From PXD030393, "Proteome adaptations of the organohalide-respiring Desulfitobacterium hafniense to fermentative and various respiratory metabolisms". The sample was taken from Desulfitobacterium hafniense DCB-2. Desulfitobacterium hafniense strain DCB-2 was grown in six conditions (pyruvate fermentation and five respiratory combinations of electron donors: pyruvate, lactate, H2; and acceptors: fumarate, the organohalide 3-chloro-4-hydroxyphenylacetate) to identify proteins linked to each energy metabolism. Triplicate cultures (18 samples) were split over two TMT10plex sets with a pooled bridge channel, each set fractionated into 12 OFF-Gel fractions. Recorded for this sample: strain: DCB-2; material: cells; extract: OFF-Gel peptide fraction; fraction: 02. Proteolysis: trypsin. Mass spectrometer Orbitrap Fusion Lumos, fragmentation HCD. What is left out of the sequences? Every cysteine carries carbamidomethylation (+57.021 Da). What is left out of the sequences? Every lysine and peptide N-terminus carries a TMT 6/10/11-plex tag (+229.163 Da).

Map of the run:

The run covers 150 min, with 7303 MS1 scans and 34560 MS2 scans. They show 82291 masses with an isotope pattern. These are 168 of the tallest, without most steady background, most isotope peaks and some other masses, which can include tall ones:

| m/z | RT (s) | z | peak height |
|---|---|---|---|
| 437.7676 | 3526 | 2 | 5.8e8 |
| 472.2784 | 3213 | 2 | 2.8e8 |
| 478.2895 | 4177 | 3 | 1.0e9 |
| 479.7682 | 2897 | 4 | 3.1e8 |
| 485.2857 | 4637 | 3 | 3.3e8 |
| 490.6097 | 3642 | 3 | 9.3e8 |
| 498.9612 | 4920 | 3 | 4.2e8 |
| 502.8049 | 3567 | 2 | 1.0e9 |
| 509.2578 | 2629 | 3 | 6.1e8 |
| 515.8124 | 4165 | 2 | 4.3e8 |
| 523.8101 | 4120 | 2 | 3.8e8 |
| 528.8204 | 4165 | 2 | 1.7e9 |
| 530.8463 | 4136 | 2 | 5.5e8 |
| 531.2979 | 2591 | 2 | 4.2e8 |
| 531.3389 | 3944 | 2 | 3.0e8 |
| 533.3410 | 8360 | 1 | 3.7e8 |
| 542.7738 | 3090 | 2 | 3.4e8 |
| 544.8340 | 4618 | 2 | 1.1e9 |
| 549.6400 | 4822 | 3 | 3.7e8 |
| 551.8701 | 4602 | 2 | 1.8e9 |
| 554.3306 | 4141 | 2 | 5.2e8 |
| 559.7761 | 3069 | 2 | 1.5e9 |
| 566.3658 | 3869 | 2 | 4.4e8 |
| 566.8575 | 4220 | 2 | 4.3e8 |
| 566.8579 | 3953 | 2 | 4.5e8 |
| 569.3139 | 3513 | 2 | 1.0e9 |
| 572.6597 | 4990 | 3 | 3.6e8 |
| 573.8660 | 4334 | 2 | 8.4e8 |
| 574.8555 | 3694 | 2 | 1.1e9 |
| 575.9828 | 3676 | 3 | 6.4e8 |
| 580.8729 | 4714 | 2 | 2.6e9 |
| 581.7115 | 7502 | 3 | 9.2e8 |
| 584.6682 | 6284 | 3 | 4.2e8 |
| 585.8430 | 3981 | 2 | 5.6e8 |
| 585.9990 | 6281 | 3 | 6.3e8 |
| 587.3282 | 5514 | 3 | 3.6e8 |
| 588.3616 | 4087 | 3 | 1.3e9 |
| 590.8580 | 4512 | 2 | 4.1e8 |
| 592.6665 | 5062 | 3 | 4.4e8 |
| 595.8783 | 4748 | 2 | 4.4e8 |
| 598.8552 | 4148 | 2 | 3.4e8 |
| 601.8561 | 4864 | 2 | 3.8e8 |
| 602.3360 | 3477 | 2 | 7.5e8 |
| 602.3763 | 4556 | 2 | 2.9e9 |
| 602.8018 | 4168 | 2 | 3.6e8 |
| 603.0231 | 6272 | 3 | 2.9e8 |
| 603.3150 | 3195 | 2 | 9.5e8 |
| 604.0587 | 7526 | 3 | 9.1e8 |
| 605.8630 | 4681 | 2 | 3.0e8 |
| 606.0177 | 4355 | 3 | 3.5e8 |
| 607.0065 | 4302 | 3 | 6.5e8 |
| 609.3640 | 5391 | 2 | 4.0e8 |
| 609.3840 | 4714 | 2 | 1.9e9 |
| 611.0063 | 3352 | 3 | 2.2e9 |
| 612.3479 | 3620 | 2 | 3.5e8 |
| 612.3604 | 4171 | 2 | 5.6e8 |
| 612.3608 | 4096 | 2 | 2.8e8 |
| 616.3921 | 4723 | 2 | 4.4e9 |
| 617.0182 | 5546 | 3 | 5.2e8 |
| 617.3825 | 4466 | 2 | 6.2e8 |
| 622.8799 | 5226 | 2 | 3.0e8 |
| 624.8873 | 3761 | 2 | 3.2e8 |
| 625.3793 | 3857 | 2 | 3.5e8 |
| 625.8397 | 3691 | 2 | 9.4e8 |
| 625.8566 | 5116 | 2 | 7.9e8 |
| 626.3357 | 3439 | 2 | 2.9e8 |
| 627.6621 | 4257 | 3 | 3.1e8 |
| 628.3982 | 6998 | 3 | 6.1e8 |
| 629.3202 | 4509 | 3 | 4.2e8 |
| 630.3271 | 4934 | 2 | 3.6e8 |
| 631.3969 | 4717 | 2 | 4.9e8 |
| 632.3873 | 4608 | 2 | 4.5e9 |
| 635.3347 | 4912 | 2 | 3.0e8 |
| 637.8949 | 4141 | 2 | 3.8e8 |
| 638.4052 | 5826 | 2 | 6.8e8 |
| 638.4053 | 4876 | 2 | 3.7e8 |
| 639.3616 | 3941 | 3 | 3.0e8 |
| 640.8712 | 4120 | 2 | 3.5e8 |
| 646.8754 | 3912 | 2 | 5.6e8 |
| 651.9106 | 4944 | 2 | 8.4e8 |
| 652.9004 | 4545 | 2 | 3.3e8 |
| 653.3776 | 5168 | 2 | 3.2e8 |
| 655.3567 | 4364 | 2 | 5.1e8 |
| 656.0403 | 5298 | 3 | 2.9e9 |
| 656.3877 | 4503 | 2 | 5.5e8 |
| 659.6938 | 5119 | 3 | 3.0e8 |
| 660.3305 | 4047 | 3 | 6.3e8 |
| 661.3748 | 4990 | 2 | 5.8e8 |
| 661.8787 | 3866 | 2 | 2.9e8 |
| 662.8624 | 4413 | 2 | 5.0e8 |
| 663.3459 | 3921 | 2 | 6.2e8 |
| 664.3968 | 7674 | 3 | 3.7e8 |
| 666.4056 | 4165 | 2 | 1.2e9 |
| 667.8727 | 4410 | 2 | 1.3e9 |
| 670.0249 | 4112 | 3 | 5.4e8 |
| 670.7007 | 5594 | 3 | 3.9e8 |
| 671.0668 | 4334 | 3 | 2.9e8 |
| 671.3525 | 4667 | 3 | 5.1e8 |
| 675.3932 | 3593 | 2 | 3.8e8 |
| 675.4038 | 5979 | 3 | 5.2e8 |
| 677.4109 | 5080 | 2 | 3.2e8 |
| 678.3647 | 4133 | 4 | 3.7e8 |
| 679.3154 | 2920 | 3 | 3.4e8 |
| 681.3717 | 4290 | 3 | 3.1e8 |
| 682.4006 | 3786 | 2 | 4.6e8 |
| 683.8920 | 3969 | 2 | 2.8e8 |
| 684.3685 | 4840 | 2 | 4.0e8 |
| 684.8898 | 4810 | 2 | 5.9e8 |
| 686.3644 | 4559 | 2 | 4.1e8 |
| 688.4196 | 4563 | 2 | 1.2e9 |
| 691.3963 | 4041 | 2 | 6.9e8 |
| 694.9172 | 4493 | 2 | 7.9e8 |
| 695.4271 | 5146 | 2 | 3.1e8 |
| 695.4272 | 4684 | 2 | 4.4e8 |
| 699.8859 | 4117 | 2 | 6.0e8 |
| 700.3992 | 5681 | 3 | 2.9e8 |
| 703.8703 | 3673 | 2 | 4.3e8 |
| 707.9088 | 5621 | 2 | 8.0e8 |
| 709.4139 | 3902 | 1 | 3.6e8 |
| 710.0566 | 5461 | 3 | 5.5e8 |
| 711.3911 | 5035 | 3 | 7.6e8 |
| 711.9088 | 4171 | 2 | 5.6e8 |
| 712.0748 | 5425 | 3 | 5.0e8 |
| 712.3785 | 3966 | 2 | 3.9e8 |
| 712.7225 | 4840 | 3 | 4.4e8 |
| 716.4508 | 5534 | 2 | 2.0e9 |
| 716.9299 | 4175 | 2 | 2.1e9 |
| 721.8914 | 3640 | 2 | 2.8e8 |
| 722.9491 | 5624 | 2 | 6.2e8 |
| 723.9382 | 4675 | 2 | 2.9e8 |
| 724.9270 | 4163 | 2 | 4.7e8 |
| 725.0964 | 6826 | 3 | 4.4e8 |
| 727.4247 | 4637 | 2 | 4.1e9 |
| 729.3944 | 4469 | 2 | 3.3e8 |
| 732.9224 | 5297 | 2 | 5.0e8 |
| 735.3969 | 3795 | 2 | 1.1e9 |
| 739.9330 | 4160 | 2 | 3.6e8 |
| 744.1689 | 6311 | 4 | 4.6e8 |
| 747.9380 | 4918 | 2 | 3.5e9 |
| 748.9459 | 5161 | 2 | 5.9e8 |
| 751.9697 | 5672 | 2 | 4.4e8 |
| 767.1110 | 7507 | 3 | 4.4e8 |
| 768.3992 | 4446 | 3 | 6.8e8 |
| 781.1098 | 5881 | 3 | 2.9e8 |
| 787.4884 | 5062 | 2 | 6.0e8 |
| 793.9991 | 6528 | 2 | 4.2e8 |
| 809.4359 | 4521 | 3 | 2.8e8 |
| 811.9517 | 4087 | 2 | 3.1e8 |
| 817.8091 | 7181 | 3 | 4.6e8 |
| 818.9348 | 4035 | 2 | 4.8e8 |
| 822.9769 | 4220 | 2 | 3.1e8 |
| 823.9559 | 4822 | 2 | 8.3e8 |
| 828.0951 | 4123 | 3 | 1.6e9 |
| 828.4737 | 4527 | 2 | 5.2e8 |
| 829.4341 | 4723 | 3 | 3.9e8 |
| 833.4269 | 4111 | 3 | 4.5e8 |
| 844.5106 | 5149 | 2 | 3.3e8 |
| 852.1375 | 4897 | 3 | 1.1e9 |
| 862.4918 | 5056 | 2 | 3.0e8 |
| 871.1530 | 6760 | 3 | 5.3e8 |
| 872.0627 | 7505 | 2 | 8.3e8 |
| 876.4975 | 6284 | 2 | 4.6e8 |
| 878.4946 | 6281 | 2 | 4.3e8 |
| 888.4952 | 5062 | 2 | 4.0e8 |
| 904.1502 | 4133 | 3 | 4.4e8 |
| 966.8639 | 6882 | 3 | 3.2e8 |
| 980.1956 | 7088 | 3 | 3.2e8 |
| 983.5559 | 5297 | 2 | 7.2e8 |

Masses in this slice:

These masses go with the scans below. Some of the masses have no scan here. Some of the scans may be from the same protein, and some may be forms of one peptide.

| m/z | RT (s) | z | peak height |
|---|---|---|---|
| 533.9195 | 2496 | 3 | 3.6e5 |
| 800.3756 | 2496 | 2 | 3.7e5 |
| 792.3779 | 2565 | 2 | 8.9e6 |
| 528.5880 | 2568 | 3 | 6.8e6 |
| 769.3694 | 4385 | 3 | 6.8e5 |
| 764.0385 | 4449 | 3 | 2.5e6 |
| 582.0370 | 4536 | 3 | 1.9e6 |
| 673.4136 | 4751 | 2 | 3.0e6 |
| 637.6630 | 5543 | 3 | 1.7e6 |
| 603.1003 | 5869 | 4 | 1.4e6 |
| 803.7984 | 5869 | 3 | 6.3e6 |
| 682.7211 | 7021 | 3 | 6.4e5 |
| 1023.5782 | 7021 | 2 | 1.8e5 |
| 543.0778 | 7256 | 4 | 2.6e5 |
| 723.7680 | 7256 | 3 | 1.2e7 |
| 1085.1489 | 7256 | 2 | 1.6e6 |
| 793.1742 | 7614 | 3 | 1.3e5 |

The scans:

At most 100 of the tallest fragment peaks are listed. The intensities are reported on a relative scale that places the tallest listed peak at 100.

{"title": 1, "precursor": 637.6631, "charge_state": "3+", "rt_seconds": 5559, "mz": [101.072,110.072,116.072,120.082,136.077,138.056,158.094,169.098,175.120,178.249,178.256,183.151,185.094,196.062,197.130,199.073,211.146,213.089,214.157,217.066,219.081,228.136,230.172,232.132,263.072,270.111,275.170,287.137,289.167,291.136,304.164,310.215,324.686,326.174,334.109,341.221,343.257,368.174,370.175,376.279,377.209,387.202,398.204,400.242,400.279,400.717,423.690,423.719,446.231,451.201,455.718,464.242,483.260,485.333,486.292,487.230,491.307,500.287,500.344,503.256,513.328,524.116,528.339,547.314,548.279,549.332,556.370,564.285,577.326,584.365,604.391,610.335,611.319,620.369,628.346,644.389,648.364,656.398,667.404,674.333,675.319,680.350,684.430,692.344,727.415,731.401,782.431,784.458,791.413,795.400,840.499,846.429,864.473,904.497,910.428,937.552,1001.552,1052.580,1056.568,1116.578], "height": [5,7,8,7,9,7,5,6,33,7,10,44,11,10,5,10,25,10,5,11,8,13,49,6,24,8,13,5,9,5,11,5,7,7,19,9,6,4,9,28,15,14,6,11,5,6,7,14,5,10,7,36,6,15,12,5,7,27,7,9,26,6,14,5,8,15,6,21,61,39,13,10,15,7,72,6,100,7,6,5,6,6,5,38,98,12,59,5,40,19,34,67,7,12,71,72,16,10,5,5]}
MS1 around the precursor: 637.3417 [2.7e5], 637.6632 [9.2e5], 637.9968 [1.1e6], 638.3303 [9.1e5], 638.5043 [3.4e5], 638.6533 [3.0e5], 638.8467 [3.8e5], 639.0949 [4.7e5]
Peak labels:
* 175.120 = y1
* 304.164 = y2
* 451.201 = y3
* 564.285 = y4
* 692.344 = y5
* 791.413 = y6
* 904.497 = y7
* 1001.552 = y8
* 1116.578 = y9
* 795.400 = b5
* 910.428 = b6
* 158.094 = y1-NH3
* 287.137 = y2-NH3
* 500.287 = y4-CH4SO
* 628.346 = y5-CH4SO
* 674.333 = y5-H2O
* 675.319 = y5-NH3
* 727.415 = y6-CH4SO
* 387.202 = y6-H2O++
* 840.499 = y7-CH4SO
* 937.552 = y8-CH4SO
* 1052.580 = y9-CH4SO
* 101.072 = imm. Q
* 230.172 = cleaved tag
Top candidate: M[+31.9898]SLAMDPLVQLM[+15.9949]ER, 0.55 or MSLAM[+31.9898]DPLVQLM[+15.9949]ER, 0.30
Too few site-determining ions to place the modification firmly.

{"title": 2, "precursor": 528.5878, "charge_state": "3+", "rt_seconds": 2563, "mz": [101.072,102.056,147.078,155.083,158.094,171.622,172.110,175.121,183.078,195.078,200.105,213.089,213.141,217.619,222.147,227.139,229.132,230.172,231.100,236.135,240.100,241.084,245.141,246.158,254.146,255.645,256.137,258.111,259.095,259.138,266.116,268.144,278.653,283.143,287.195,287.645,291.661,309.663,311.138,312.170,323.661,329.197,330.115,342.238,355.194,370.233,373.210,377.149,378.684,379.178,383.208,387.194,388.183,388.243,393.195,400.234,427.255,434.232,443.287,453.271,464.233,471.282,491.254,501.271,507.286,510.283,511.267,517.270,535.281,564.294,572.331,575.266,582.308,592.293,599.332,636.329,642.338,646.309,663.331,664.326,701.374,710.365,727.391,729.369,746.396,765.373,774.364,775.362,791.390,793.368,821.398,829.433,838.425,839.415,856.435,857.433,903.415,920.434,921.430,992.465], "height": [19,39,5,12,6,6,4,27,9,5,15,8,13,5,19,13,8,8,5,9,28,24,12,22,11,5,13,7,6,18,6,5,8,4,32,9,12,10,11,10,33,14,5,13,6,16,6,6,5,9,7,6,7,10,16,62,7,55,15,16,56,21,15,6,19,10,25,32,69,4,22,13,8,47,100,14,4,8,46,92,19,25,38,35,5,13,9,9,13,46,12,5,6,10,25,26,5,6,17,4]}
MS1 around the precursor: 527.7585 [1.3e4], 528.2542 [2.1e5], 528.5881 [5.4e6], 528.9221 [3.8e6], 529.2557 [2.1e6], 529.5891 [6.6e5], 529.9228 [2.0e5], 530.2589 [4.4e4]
Peak labels:
* 175.121 = y1
* 246.158 = y2
* 393.195 = y3
* 464.233 = y4
* 592.293 = y5
* 663.331 = y6
* 791.390 = y7
* 920.434 = y8
* 287.195 = b1
* 434.232 = b2
* 535.281 = b3
* 664.326 = b4
* 793.368 = b5
* 921.430 = b6
* 992.465 = b7
* 158.094 = y1-NH3
* 229.132 = y2-NH3
* 329.197 = y3-CH4SO
* 400.234 = y4-CH4SO
* 575.266 = y5-NH3
* 599.332 = y6-CH4SO
* 727.391 = y7-CH4SO
* 774.364 = y7-NH3
* 856.435 = y8-CH4SO
* 370.233 = b2-CH4SO
* 471.282 = b3-CH4SO
* 517.270 = b3-H2O
* 646.309 = b4-H2O
* 729.369 = b5-CH4SO
* 775.362 = b5-H2O
* 857.433 = b6-CH4SO
* 903.415 = b6-H2O
* 507.286 = a3
* 636.329 = a4
* 765.373 = a5
* 101.072 = imm. Q
* 102.056 = imm. E
* 230.172 = cleaved tag
Top candidate: GM[+15.9949]TEEQAQAM[+15.9949]AR, 0.99

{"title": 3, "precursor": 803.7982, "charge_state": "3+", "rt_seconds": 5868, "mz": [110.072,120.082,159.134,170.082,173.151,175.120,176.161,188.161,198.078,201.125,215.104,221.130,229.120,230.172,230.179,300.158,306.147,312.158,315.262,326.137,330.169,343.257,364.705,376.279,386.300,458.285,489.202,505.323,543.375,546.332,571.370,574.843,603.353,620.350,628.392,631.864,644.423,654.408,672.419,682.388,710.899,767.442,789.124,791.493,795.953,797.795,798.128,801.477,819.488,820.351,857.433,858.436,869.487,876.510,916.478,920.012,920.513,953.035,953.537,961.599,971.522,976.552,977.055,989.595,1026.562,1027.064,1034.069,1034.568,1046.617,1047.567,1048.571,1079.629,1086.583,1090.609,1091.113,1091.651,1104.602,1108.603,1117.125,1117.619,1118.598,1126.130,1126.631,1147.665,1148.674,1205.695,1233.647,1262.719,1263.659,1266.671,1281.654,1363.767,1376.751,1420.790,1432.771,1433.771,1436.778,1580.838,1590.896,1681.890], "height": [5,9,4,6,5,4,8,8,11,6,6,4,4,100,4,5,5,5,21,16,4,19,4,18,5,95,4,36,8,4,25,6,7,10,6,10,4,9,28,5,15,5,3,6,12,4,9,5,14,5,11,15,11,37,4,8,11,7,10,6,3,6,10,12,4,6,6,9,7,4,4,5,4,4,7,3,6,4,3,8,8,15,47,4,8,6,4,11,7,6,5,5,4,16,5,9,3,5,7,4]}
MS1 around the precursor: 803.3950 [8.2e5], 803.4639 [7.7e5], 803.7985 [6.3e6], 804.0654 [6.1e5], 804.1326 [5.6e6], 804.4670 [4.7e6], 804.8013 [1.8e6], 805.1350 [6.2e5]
Peak labels:
* 376.279 = y1
* 505.323 = y2
* 620.350 = y3
* 1091.651 = y6
* 546.332 = y6++
* 1148.674 = y7
* 574.843 = y7++
* 1205.695 = y8
* 603.353 = y8++
* 1262.719 = y9
* 631.864 = y9++
* 1363.767 = y10
* 682.388 = y10++
* 1420.790 = y11
* 710.899 = y11++
* 767.442 = y12++
* 1590.896 = y13
* 795.953 = y13++
* 869.487 = y14++
* 920.012 = y15++
* 976.552 = y16++
* 1034.069 = y17++
* 343.257 = b1
* 458.285 = b2
* 571.370 = b3
* 672.419 = b4
* 819.488 = b5
* 876.510 = b6
* 989.595 = b7
* 1046.617 = b8
* 1147.665 = b9
* 1432.771 = b14
* 953.035 = b16++
* 654.408 = b4-H2O
* 801.477 = b5-H2O
* 315.262 = a1
* 543.375 = a3
* 644.423 = a4
* 791.493 = a5
* 961.599 = a7
* 797.795 = parent-H2O+++
* 798.128 = parent-NH3+++
* 201.125 = internal DI-CO
* 229.120 = internal DI
* 306.147 = internal TFG
* 312.158 = internal DIT-H2O
* 330.169 = internal DIT
* 120.082 = imm. F
* 230.172 = cleaved tag
* 920.513 = y15++ iso1
* 953.537 = b16++ iso1
* 977.055 = y16++ iso1
* 1034.568 = y17++ iso1
* 1433.771 = b14 iso1
Top candidate: IDITFGLGTGGGGGKDEK, 0.99

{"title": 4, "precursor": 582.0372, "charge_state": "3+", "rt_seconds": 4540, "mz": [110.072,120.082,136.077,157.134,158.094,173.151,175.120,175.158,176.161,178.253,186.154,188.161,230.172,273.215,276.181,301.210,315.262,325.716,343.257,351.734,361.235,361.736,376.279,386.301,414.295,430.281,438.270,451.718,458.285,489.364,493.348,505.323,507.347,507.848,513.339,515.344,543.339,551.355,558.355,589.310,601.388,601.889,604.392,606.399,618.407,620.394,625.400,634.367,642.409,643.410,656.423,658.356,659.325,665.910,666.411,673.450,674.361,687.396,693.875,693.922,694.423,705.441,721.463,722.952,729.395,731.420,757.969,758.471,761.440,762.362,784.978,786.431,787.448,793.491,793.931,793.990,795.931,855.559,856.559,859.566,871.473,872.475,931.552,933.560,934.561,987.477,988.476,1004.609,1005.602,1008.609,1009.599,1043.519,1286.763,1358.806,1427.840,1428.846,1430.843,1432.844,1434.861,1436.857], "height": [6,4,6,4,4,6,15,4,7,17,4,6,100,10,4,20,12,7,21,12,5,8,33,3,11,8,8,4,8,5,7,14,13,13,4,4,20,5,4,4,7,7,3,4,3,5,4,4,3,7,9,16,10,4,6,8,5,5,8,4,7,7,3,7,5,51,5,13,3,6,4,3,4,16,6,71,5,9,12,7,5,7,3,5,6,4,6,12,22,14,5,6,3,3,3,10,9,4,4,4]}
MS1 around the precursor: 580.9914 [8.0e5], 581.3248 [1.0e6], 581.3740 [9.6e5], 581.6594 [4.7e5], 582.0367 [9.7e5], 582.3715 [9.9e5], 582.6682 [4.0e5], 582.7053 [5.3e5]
Peak labels:
* 376.279 = y1
* 505.323 = y2
* 634.367 = y3
* 731.420 = y4
* 601.388 = y6++
* 665.910 = y7++
* 301.210 = b1
* 414.295 = b2
* 543.339 = b3
* 656.423 = b4
* 507.347 = b5++
* 620.394 = b7++
* 273.215 = a1
* 386.301 = a2
* 515.344 = a3
* 230.172 = cleaved tag
* 507.848 = b5++ iso1
* 601.889 = y6++ iso1
Top candidate: AIELKPEEK, 0.99

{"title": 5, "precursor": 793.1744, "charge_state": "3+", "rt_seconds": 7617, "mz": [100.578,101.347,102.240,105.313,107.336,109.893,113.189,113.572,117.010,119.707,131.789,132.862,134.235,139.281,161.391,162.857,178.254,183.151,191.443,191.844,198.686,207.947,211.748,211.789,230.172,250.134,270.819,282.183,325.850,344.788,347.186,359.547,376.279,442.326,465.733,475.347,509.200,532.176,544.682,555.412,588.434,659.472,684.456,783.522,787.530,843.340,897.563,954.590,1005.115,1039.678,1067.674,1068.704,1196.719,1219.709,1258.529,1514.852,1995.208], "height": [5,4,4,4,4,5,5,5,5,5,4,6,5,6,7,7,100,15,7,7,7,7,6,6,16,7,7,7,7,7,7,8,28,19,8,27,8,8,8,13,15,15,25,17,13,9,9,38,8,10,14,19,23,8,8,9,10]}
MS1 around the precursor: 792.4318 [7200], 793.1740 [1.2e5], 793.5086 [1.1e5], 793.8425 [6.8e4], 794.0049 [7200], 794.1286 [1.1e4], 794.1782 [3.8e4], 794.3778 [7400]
Peak labels:
* 376.279 = y1
* 475.347 = y2
* 588.434 = y3
* 659.472 = y4
* 787.530 = y5
* 1068.704 = y8
* 442.326 = b2
* 555.412 = b3
* 684.456 = b4
* 783.522 = b5
* 897.563 = b6
* 954.590 = b7
* 1067.674 = b8
* 1196.719 = b9
* 1039.678 = a8
* 282.183 = internal PLA
* 230.172 = cleaved tag
Top candidate: VLIEVNGLEIPLAQALVK, 0.99

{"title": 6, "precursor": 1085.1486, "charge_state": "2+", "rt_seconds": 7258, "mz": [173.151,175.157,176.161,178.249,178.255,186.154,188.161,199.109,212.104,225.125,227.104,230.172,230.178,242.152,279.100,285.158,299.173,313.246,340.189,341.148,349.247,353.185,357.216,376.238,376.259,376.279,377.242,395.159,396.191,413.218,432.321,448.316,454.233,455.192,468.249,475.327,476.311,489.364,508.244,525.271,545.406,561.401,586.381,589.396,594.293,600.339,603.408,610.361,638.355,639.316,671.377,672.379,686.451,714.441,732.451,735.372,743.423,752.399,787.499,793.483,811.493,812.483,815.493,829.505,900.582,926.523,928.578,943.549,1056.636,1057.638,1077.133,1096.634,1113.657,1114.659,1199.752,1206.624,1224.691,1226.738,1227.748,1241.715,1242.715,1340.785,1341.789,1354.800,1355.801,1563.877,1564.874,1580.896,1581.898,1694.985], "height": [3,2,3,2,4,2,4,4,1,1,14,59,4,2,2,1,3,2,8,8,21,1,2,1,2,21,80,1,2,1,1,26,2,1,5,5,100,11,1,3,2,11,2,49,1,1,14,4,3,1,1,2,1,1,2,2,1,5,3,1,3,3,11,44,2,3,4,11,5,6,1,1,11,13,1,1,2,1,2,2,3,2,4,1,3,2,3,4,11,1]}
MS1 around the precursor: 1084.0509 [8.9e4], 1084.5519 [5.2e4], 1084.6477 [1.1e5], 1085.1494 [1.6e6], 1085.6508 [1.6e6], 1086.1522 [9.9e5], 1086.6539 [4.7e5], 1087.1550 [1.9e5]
Peak labels:
* 376.279 = y1
* 489.364 = y2
* 603.408 = y3
* 732.451 = y4
* 829.505 = y5
* 943.549 = y6
* 1241.715 = y9
* 1354.800 = y10
* 1580.896 = y12
* 377.242 = b1
* 476.311 = b2
* 589.396 = b3
* 686.451 = b4
* 815.493 = b5
* 928.578 = b6
* 1056.636 = b7
* 1113.657 = b8
* 1226.738 = b9
* 1340.785 = b10
* 586.381 = y3-NH3
* 714.441 = y4-H2O
* 811.493 = y5-H2O
* 812.483 = y5-NH3
* 926.523 = y6-NH3
* 1224.691 = y9-NH3
* 1563.877 = y12-NH3
* 1096.634 = b8-NH3
* 349.247 = a1
* 448.316 = a2
* 561.401 = a3
* 787.499 = a5
* 900.582 = a6
* 199.109 = internal PE-CO
* 212.104 = internal NP
* 227.104 = internal PE
* 242.152 = internal LQ
* 285.158 = internal GLN
* 299.173 = internal LQG
* 340.189 = internal IPE
* 341.148 = internal NPE
* 413.218 = internal QGLN
* 454.233 = internal LNPE
* 455.192 = internal NPEN
* 468.249 = internal PELQ
* 525.271 = internal PELQG
* 638.355 = internal PELQGL
* 230.172 = cleaved tag
* 1057.638 = b7 iso1
* 1114.659 = b8 iso1
* 1242.715 = y9 iso1
* 1564.874 = y12-NH3 iso1
Top candidate: FVIPELQGLNPENLK, 0.99

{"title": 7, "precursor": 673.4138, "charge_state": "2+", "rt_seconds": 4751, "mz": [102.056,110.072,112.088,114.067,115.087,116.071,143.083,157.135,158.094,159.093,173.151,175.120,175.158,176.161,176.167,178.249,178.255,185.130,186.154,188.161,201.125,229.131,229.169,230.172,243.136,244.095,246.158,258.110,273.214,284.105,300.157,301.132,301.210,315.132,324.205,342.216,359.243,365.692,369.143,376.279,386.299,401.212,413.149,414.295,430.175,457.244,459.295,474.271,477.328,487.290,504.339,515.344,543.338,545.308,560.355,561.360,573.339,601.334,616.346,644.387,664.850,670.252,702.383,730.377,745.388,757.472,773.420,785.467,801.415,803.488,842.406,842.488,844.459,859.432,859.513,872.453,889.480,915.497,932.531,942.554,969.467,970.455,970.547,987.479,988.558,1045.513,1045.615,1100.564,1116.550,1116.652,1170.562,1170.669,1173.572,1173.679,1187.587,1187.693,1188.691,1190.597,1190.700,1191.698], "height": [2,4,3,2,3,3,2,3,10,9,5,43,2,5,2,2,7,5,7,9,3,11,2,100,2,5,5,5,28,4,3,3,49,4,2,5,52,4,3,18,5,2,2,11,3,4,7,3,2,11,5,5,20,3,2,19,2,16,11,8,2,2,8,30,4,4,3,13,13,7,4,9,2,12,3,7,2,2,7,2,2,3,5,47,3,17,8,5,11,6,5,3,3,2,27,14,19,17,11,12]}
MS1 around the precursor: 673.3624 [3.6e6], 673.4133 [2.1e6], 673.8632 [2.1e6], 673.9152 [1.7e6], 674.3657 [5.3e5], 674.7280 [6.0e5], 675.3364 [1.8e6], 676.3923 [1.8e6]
Peak labels:
* 376.279 = y1
* 504.339 = y2
* 561.360 = y3
* 803.488 = y5
* 932.531 = y6
* 1045.615 = y7
* 301.210 = b1
* 414.295 = b2
* 543.338 = b3
* 785.467 = b5
* 842.488 = b6
* 970.547 = b7
* 273.214 = a1
* 386.299 = a2
* 515.344 = a3
* 757.472 = a5
* 942.554 = a7
* 300.157 = internal ELG
* 102.056 = imm. E
* 230.172 = cleaved tag
Top candidate: ALEELGQK, 0.98
Probable co-eluting peptide: AWNEAADLAR [z=2] - y1 175.120, y2 246.158, y3 359.243, y4 474.271, b2 487.290, y5 545.308, b3 601.334, y6 616.346, b4 730.377, y7 745.388, b5 801.415, y8 859.432, b6 872.453, b7 987.479, y9 1045.513, b8 1100.564

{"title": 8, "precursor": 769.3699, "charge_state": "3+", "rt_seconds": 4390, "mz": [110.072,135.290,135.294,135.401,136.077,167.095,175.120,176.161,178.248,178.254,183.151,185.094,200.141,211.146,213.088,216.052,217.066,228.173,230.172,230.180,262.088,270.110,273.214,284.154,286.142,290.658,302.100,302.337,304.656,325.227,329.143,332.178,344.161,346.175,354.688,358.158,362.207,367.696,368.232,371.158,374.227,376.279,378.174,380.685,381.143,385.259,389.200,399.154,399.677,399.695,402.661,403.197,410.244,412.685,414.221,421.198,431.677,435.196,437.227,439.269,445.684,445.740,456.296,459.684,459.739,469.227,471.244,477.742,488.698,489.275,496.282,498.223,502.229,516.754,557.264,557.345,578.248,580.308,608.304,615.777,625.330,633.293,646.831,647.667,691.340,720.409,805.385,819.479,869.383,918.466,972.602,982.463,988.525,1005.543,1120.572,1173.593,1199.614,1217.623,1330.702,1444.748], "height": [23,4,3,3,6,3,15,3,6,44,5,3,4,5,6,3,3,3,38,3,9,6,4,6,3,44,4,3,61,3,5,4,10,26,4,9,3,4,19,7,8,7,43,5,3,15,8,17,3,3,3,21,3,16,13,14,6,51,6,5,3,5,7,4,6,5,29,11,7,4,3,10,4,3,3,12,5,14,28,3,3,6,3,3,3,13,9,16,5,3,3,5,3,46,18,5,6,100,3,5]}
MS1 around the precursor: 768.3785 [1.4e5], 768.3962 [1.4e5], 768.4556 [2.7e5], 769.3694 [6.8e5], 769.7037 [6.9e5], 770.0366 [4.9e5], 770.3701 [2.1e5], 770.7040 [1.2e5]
Peak labels:
* 175.120 = y1
* 385.259 = y3
* 456.296 = y4
* 557.345 = y5
* 720.409 = y6
* 819.479 = y7
* 410.244 = y7++
* 1005.543 = y9
* 1120.572 = y10
* 1217.623 = y11
* 1330.702 = y12
* 1444.748 = y13
* 358.158 = b4++
* 431.677 = b5++
* 488.698 = b6++
* 368.232 = y3-NH3
* 439.269 = y4-NH3
* 988.525 = y9-NH3
* 1199.614 = y11-H2O
* 362.207 = a1
* 270.110 = internal PDG
* 286.142 = internal GEV
* 302.100 = internal DGE
* 399.154 = internal PDGE
* 498.223 = internal PDGEV
* 110.072 = imm. H
* 136.077 = imm. Y
* 230.172 = cleaved tag
Top candidate: CDGH[+15.9949]M[+15.9949]NIPDGEVYTAPLR, 0.25 or something else, 0.75

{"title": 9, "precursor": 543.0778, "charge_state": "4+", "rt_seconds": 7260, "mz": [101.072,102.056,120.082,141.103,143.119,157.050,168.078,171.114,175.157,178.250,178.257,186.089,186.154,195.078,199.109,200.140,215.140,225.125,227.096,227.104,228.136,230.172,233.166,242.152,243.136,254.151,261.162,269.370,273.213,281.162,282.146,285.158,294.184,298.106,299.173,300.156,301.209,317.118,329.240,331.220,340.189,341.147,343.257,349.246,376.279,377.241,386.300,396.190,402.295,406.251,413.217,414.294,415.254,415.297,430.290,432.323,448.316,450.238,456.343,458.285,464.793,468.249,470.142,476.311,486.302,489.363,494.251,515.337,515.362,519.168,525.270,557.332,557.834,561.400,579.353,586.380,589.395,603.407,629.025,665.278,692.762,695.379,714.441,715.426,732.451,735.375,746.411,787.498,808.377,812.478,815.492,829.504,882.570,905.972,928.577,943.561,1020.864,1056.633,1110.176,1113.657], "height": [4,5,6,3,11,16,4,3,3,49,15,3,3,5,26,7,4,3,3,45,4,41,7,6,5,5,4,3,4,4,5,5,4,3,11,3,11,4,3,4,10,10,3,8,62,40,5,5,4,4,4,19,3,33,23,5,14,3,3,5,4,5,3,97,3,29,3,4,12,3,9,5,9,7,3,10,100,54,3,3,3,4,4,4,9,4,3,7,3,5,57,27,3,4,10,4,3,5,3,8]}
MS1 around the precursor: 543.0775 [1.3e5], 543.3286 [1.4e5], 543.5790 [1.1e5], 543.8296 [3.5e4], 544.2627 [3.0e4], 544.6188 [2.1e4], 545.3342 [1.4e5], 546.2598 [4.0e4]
Same neutral mass as scan 6, at another charge and at about the same time. Recurring here: that scan's b6, b7, b8, y1, y2, y3, y4 and y5.
Peak labels:
* 376.279 = y1
* 489.363 = y2
* 603.407 = y3
* 732.451 = y4
* 829.504 = y5
* 415.254 = y5++
* 557.332 = y8++
* 377.241 = b1
* 476.311 = b2
* 589.395 = b3
* 815.492 = b5
* 928.577 = b6
* 1056.633 = b7
* 1113.657 = b8
* 586.380 = y3-NH3
* 714.441 = y4-H2O
* 715.426 = y4-NH3
* 812.478 = y5-NH3
* 406.251 = y5-H2O++
* 349.246 = a1
* 448.316 = a2
* 561.400 = a3
* 787.498 = a5
* 143.119 = internal GL-CO
* 171.114 = internal GL
* 186.089 = internal QG
* 199.109 = internal PE-CO
* 200.140 = internal LN-CO
* 215.140 = internal EL-CO
* 225.125 = internal EL-H2O
* 227.104 = internal PE
* 228.136 = internal LN
* 242.152 = internal LQ
* 243.136 = internal EL
* 285.158 = internal GLN
* 299.173 = internal LQG
* 340.189 = internal IPE
* 341.147 = internal NPE
* 413.217 = internal QGLN
* 468.249 = internal PELQ
* 525.270 = internal PELQG
* 101.072 = imm. Q
* 102.056 = imm. E
* 120.082 = imm. F
* 230.172 = cleaved tag
Top candidate: FVIPELQGLNPENLK, 0.99

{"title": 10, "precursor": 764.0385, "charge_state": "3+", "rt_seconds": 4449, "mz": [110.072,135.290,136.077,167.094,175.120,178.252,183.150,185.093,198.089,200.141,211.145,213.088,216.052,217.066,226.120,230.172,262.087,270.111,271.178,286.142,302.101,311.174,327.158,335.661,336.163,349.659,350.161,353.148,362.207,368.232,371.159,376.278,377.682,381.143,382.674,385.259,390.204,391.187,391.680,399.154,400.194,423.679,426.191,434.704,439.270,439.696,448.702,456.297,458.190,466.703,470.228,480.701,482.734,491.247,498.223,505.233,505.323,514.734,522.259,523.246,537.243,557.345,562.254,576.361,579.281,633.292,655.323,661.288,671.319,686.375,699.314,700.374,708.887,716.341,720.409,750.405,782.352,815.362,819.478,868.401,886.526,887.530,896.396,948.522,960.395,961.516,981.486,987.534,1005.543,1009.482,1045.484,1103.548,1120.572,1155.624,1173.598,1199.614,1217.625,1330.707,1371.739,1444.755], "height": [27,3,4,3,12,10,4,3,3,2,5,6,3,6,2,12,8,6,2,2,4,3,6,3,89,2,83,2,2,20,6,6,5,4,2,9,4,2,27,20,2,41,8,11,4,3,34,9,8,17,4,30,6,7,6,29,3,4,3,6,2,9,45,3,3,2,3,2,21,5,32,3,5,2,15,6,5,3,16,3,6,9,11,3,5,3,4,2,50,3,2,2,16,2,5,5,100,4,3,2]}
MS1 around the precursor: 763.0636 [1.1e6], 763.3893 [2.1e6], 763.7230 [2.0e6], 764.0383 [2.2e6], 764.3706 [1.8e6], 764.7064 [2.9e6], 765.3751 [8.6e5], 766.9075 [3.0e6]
Peak labels:
* 175.120 = y1
* 385.259 = y3
* 456.297 = y4
* 557.345 = y5
* 720.409 = y6
* 819.478 = y7
* 948.522 = y8
* 1005.543 = y9
* 1120.572 = y10
* 1217.625 = y11
* 1330.707 = y12
* 1444.755 = y13
* 390.204 = b1
* 505.233 = b2
* 562.254 = b3
* 699.314 = b4
* 350.161 = b4++
* 423.679 = b5++
* 960.395 = b6
* 480.701 = b6++
* 537.243 = b7++
* 271.178 = y2-NH3
* 368.232 = y3-NH3
* 439.270 = y4-NH3
* 987.534 = y9-H2O
* 1103.548 = y10-NH3
* 1199.614 = y11-H2O
* 782.352 = b5-CH4SO
* 896.396 = b6-CH4SO
* 1009.482 = b7-CH4SO
* 362.207 = a1
* 671.319 = a4
* 183.150 = internal IP-CO
* 185.093 = internal PD-CO
* 211.145 = internal IP
* 213.088 = internal PD
* 262.087 = internal M[+15.9949]N
* 270.111 = internal PDG
* 286.142 = internal GEV
* 302.101 = internal DGE
* 399.154 = internal PDGE
* 498.223 = internal PDGEV
* 661.288 = internal PDGEVY
* 110.072 = imm. H
* 136.077 = imm. Y
* 230.172 = cleaved tag
Top candidate: CDGHM[+15.9949]NIPDGEVYTAPLR, 0.99

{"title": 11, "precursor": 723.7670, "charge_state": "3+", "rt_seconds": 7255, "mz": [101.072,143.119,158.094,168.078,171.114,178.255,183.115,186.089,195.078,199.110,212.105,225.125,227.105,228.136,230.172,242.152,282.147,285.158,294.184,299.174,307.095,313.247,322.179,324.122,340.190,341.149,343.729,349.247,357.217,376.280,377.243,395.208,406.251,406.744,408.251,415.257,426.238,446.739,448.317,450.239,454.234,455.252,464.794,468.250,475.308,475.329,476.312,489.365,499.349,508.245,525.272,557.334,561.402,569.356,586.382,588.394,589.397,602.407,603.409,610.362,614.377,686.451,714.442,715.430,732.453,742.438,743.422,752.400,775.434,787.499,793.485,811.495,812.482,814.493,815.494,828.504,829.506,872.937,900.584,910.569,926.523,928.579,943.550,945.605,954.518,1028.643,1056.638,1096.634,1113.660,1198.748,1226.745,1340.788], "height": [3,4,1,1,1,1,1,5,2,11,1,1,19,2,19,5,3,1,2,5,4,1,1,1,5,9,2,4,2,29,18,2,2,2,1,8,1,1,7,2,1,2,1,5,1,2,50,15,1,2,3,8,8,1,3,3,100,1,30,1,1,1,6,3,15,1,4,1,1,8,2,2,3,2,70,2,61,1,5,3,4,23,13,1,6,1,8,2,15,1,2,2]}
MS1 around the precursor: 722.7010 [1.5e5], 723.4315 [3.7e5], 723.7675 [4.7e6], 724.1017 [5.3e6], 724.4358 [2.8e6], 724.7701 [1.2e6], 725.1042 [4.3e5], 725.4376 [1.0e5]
The same neutral mass as scan 9, in a different charge state and at about the same time. The peaks in common include scan 9's b8, y1, y2, y3, y4, y5, y5++ and y8++.
Peak labels:
* 376.280 = y1
* 489.365 = y2
* 603.409 = y3
* 732.453 = y4
* 829.506 = y5
* 415.257 = y5++
* 943.550 = y6
* 557.334 = y8++
* 377.243 = b1
* 476.312 = b2
* 589.397 = b3
* 686.451 = b4
* 815.494 = b5
* 928.579 = b6
* 1056.638 = b7
* 1113.660 = b8
* 1226.745 = b9
* 1340.788 = b10
* 586.382 = y3-NH3
* 714.442 = y4-H2O
* 715.430 = y4-NH3
* 811.495 = y5-H2O
* 812.482 = y5-NH3
* 406.251 = y5-H2O++
* 406.744 = y5-NH3++
* 926.523 = y6-NH3
* 910.569 = b6-H2O
* 1096.634 = b8-NH3
* 349.247 = a1
* 448.317 = a2
* 561.402 = a3
* 787.499 = a5
* 900.584 = a6
* 1028.643 = a7
* 1198.748 = a9
* 143.119 = internal GL-CO
* 158.094 = internal QG-CO
* 171.114 = internal GL
* 186.089 = internal QG
* 199.110 = internal PE-CO
* 212.105 = internal NP
* 227.105 = internal PE
* 228.136 = internal LN
* 242.152 = internal LQ
* 285.158 = internal GLN
* 299.174 = internal LQG
* 322.179 = internal IPE-H2O
* 340.190 = internal IPE
* 341.149 = internal NPE
* 454.234 = internal LNPE
* 468.250 = internal PELQ
* 525.272 = internal PELQG
* 101.072 = imm. Q
* 230.172 = cleaved tag
Top candidate: FVIPELQGLNPENLK, 0.99

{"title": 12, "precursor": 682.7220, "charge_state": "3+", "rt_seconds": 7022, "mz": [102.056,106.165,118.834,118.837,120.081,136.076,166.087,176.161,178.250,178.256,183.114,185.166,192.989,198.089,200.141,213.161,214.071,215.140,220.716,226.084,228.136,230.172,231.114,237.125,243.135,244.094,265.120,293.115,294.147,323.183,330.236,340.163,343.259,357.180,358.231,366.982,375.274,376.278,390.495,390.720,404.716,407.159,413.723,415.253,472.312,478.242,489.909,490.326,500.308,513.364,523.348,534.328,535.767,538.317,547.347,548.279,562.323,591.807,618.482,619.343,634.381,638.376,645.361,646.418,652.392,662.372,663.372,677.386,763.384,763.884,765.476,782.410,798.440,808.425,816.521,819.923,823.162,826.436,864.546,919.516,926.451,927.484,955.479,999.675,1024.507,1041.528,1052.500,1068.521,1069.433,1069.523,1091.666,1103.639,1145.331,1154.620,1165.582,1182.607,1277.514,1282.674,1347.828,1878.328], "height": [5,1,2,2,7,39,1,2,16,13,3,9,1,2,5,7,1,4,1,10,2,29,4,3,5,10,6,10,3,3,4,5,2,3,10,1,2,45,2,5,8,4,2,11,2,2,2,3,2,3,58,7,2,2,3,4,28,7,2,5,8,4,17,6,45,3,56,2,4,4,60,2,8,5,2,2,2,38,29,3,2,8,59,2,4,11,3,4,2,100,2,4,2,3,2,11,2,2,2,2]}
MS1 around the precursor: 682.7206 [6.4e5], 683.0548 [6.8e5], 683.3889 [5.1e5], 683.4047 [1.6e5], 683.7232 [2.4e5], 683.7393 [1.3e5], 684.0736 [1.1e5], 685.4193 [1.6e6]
Peak labels:
* 376.278 = y1
* 523.348 = y2
* 652.392 = y3
* 765.476 = y4
* 864.546 = y5
* 1091.666 = y7
* 358.231 = b1
* 415.253 = b2
* 562.323 = b3
* 663.372 = b4
* 826.436 = b5
* 955.479 = b6
* 1069.523 = b7
* 1182.607 = b8
* 634.381 = y3-H2O
* 645.361 = b4-H2O
* 808.425 = b5-H2O
* 1052.500 = b7-NH3
* 1165.582 = b8-NH3
* 330.236 = a1
* 534.328 = a3
* 798.440 = a5
* 927.484 = a6
* 1041.528 = a7
* 1154.620 = a8
* 185.166 = internal IV-CO
* 200.141 = internal NI-CO
* 213.161 = internal IV
* 215.140 = internal LE-CO
* 226.084 = internal EN-H2O
* 228.136 = internal NI
* 237.125 = internal TY-CO
* 243.135 = internal LE
* 244.094 = internal EN
* 265.120 = internal TY
* 293.115 = internal YE
* 357.180 = internal ENI
* 407.159 = internal YEN
* 102.056 = imm. E
* 120.081 = imm. F
* 136.076 = imm. Y
* 230.172 = cleaved tag
Top candidate: QGFTYENIVLEFK, 0.99

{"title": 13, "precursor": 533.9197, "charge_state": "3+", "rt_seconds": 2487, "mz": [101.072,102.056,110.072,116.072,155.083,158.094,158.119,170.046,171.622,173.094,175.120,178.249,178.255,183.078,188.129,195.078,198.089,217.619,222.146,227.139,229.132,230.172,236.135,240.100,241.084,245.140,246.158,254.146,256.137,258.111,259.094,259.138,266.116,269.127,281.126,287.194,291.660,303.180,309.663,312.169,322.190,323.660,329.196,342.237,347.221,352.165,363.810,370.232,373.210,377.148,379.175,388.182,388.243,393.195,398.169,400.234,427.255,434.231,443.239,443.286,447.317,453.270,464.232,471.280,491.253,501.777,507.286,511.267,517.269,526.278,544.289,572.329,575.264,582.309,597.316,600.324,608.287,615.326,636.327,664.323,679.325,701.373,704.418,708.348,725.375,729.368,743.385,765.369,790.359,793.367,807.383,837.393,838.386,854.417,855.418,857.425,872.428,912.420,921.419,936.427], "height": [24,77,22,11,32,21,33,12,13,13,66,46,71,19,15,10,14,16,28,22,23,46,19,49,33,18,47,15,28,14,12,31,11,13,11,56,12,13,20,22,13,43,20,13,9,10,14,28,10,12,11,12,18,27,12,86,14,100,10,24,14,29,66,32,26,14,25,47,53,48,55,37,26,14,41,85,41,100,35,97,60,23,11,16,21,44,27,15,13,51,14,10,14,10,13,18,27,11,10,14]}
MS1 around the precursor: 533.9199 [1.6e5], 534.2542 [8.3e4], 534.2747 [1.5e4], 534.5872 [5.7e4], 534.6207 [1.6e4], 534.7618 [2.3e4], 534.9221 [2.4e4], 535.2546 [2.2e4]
Relative to scan 2, the neutral mass is about 16.00 Da heavier. Shared peaks include scan 2's b1, b2, b4, b5, b6, y1 and y2. Shifted by that mass: scan 2's y5 to 608.287, y6 to 679.325, y7 to 807.383, y8 to 936.427.
Peak labels:
* 175.120 = y1
* 246.158 = y2
* 608.287 = y5
* 679.325 = y6
* 807.383 = y7
* 936.427 = y8
* 287.194 = b1
* 434.231 = b2
* 664.323 = b4
* 793.367 = b5
* 921.419 = b6
* 158.094 = y1-NH3
* 229.132 = y2-NH3
* 790.359 = y7-NH3
* 370.232 = b2-CH4SO
* 471.280 = b3-CH4SO
* 517.269 = b3-H2O
* 600.324 = b4-CH4SO
* 729.368 = b5-CH4SO
* 857.425 = b6-CH4SO
* 507.286 = a3
* 636.327 = a4
* 765.369 = a5
* 101.072 = imm. Q
* 102.056 = imm. E
* 230.172 = cleaved tag
Top candidate: GM[+15.9949]TEEQAQAM[+31.9898]AR, 0.85 or something else, 0.15

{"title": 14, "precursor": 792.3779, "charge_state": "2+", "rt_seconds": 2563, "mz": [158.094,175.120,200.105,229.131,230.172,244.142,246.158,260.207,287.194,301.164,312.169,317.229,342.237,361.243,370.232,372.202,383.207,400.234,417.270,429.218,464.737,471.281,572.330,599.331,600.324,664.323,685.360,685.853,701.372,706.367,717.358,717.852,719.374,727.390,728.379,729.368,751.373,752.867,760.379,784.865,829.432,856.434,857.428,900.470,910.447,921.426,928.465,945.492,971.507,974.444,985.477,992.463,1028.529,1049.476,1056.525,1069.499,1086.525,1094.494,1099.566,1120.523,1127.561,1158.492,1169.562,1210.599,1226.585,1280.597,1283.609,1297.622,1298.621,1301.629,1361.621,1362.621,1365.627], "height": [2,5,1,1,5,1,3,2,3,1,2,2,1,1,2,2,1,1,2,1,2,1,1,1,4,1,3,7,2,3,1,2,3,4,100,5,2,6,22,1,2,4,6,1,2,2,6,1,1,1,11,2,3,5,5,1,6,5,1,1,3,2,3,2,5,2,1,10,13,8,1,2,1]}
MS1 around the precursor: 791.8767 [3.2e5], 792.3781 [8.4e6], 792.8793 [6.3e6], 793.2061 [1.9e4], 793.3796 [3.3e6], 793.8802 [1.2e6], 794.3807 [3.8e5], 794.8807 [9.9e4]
The same neutral mass as scan 2, at another charge and at about the same time. The peaks in common include that scan's b1, b4, b6, b7, y1 and y2.
Peak labels:
* 175.120 = y1
* 246.158 = y2
* 1049.476 = y9
* 287.194 = b1
* 664.323 = b4
* 921.426 = b6
* 992.463 = b7
* 1120.523 = b8
* 158.094 = y1-NH3
* 229.131 = y2-NH3
* 400.234 = y4-CH4SO
* 599.331 = y6-CH4SO
* 727.390 = y7-CH4SO
* 856.434 = y8-CH4SO
* 985.477 = y9-CH4SO
* 1086.525 = y10-CH4SO
* 370.232 = b2-CH4SO
* 471.281 = b3-CH4SO
* 600.324 = b4-CH4SO
* 729.368 = b5-CH4SO
* 857.428 = b6-CH4SO
* 928.465 = b7-CH4SO
* 974.444 = b7-H2O
* 1056.525 = b8-CH4SO
* 1127.561 = b9-CH4SO
* 760.379 = parent-CH4SO++
* 230.172 = cleaved tag
Top candidate: GM[+15.9949]TEEQAQAM[+15.9949]AR, 0.90

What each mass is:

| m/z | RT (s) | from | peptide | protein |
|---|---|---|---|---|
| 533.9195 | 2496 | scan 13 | GM[+15.9949]TEEQAQAM[+31.9898]AR | Putative aminopeptidase (B8FTI6) |
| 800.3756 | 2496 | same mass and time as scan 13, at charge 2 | GM[+15.9949]TEEQAQAM[+31.9898]AR | Putative aminopeptidase (B8FTI6) |
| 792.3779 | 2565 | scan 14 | GM[+15.9949]TEEQAQAM[+15.9949]AR | Putative aminopeptidase (B8FTI6) |
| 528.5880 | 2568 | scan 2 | GM[+15.9949]TEEQAQAM[+15.9949]AR | Putative aminopeptidase (B8FTI6) |
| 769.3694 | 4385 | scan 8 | CDGH[+15.9949]M[+15.9949]NIPDGEVYTAPLR (only a guess) | Putative aminopeptidase (B8FTI6), if the peptide is right |
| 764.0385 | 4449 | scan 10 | CDGHM[+15.9949]NIPDGEVYTAPLR | Putative aminopeptidase (B8FTI6) |
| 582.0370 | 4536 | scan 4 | AIELKPEEK | Putative aminopeptidase (B8FTI6) |
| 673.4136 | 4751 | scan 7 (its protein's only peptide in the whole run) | ALEELGQK | Uncharacterized protein (B8FTW7) (rests on one peptide) |
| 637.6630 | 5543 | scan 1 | M[+31.9898]SLAMDPLVQLM[+15.9949]ER (site uncertain) | Putative aminopeptidase (B8FTI6) |
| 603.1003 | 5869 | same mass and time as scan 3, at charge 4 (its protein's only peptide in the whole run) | IDITFGLGTGGGGGKDEK | Sporulation protein YtfJ (B8FY84) (rests on one peptide) |
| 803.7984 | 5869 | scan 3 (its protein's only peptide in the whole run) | IDITFGLGTGGGGGKDEK | Sporulation protein YtfJ (B8FY84) (rests on one peptide) |
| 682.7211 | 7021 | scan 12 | QGFTYENIVLEFK | Putative aminopeptidase (B8FTI6) |
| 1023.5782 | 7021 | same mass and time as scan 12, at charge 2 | QGFTYENIVLEFK | Putative aminopeptidase (B8FTI6) |
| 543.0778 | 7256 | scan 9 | FVIPELQGLNPENLK | Putative aminopeptidase (B8FTI6) |
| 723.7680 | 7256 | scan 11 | FVIPELQGLNPENLK | Putative aminopeptidase (B8FTI6) |
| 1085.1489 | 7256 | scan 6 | FVIPELQGLNPENLK | Putative aminopeptidase (B8FTI6) |
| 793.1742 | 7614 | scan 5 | VLIEVNGLEIPLAQALVK | Putative aminopeptidase (B8FTI6) |

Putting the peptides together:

- Scans 1, 2, 4, 5, 6, 9, 10, 11, 12, 13 and 14: 7 peptides of Putative aminopeptidase (Dhaf_2391, B8FTI6). These scans cover residues 17-43, 68-79, 168-181, 206-223, 239-251 and 356-370 of its 370 residues. Scan 8 may belong here too.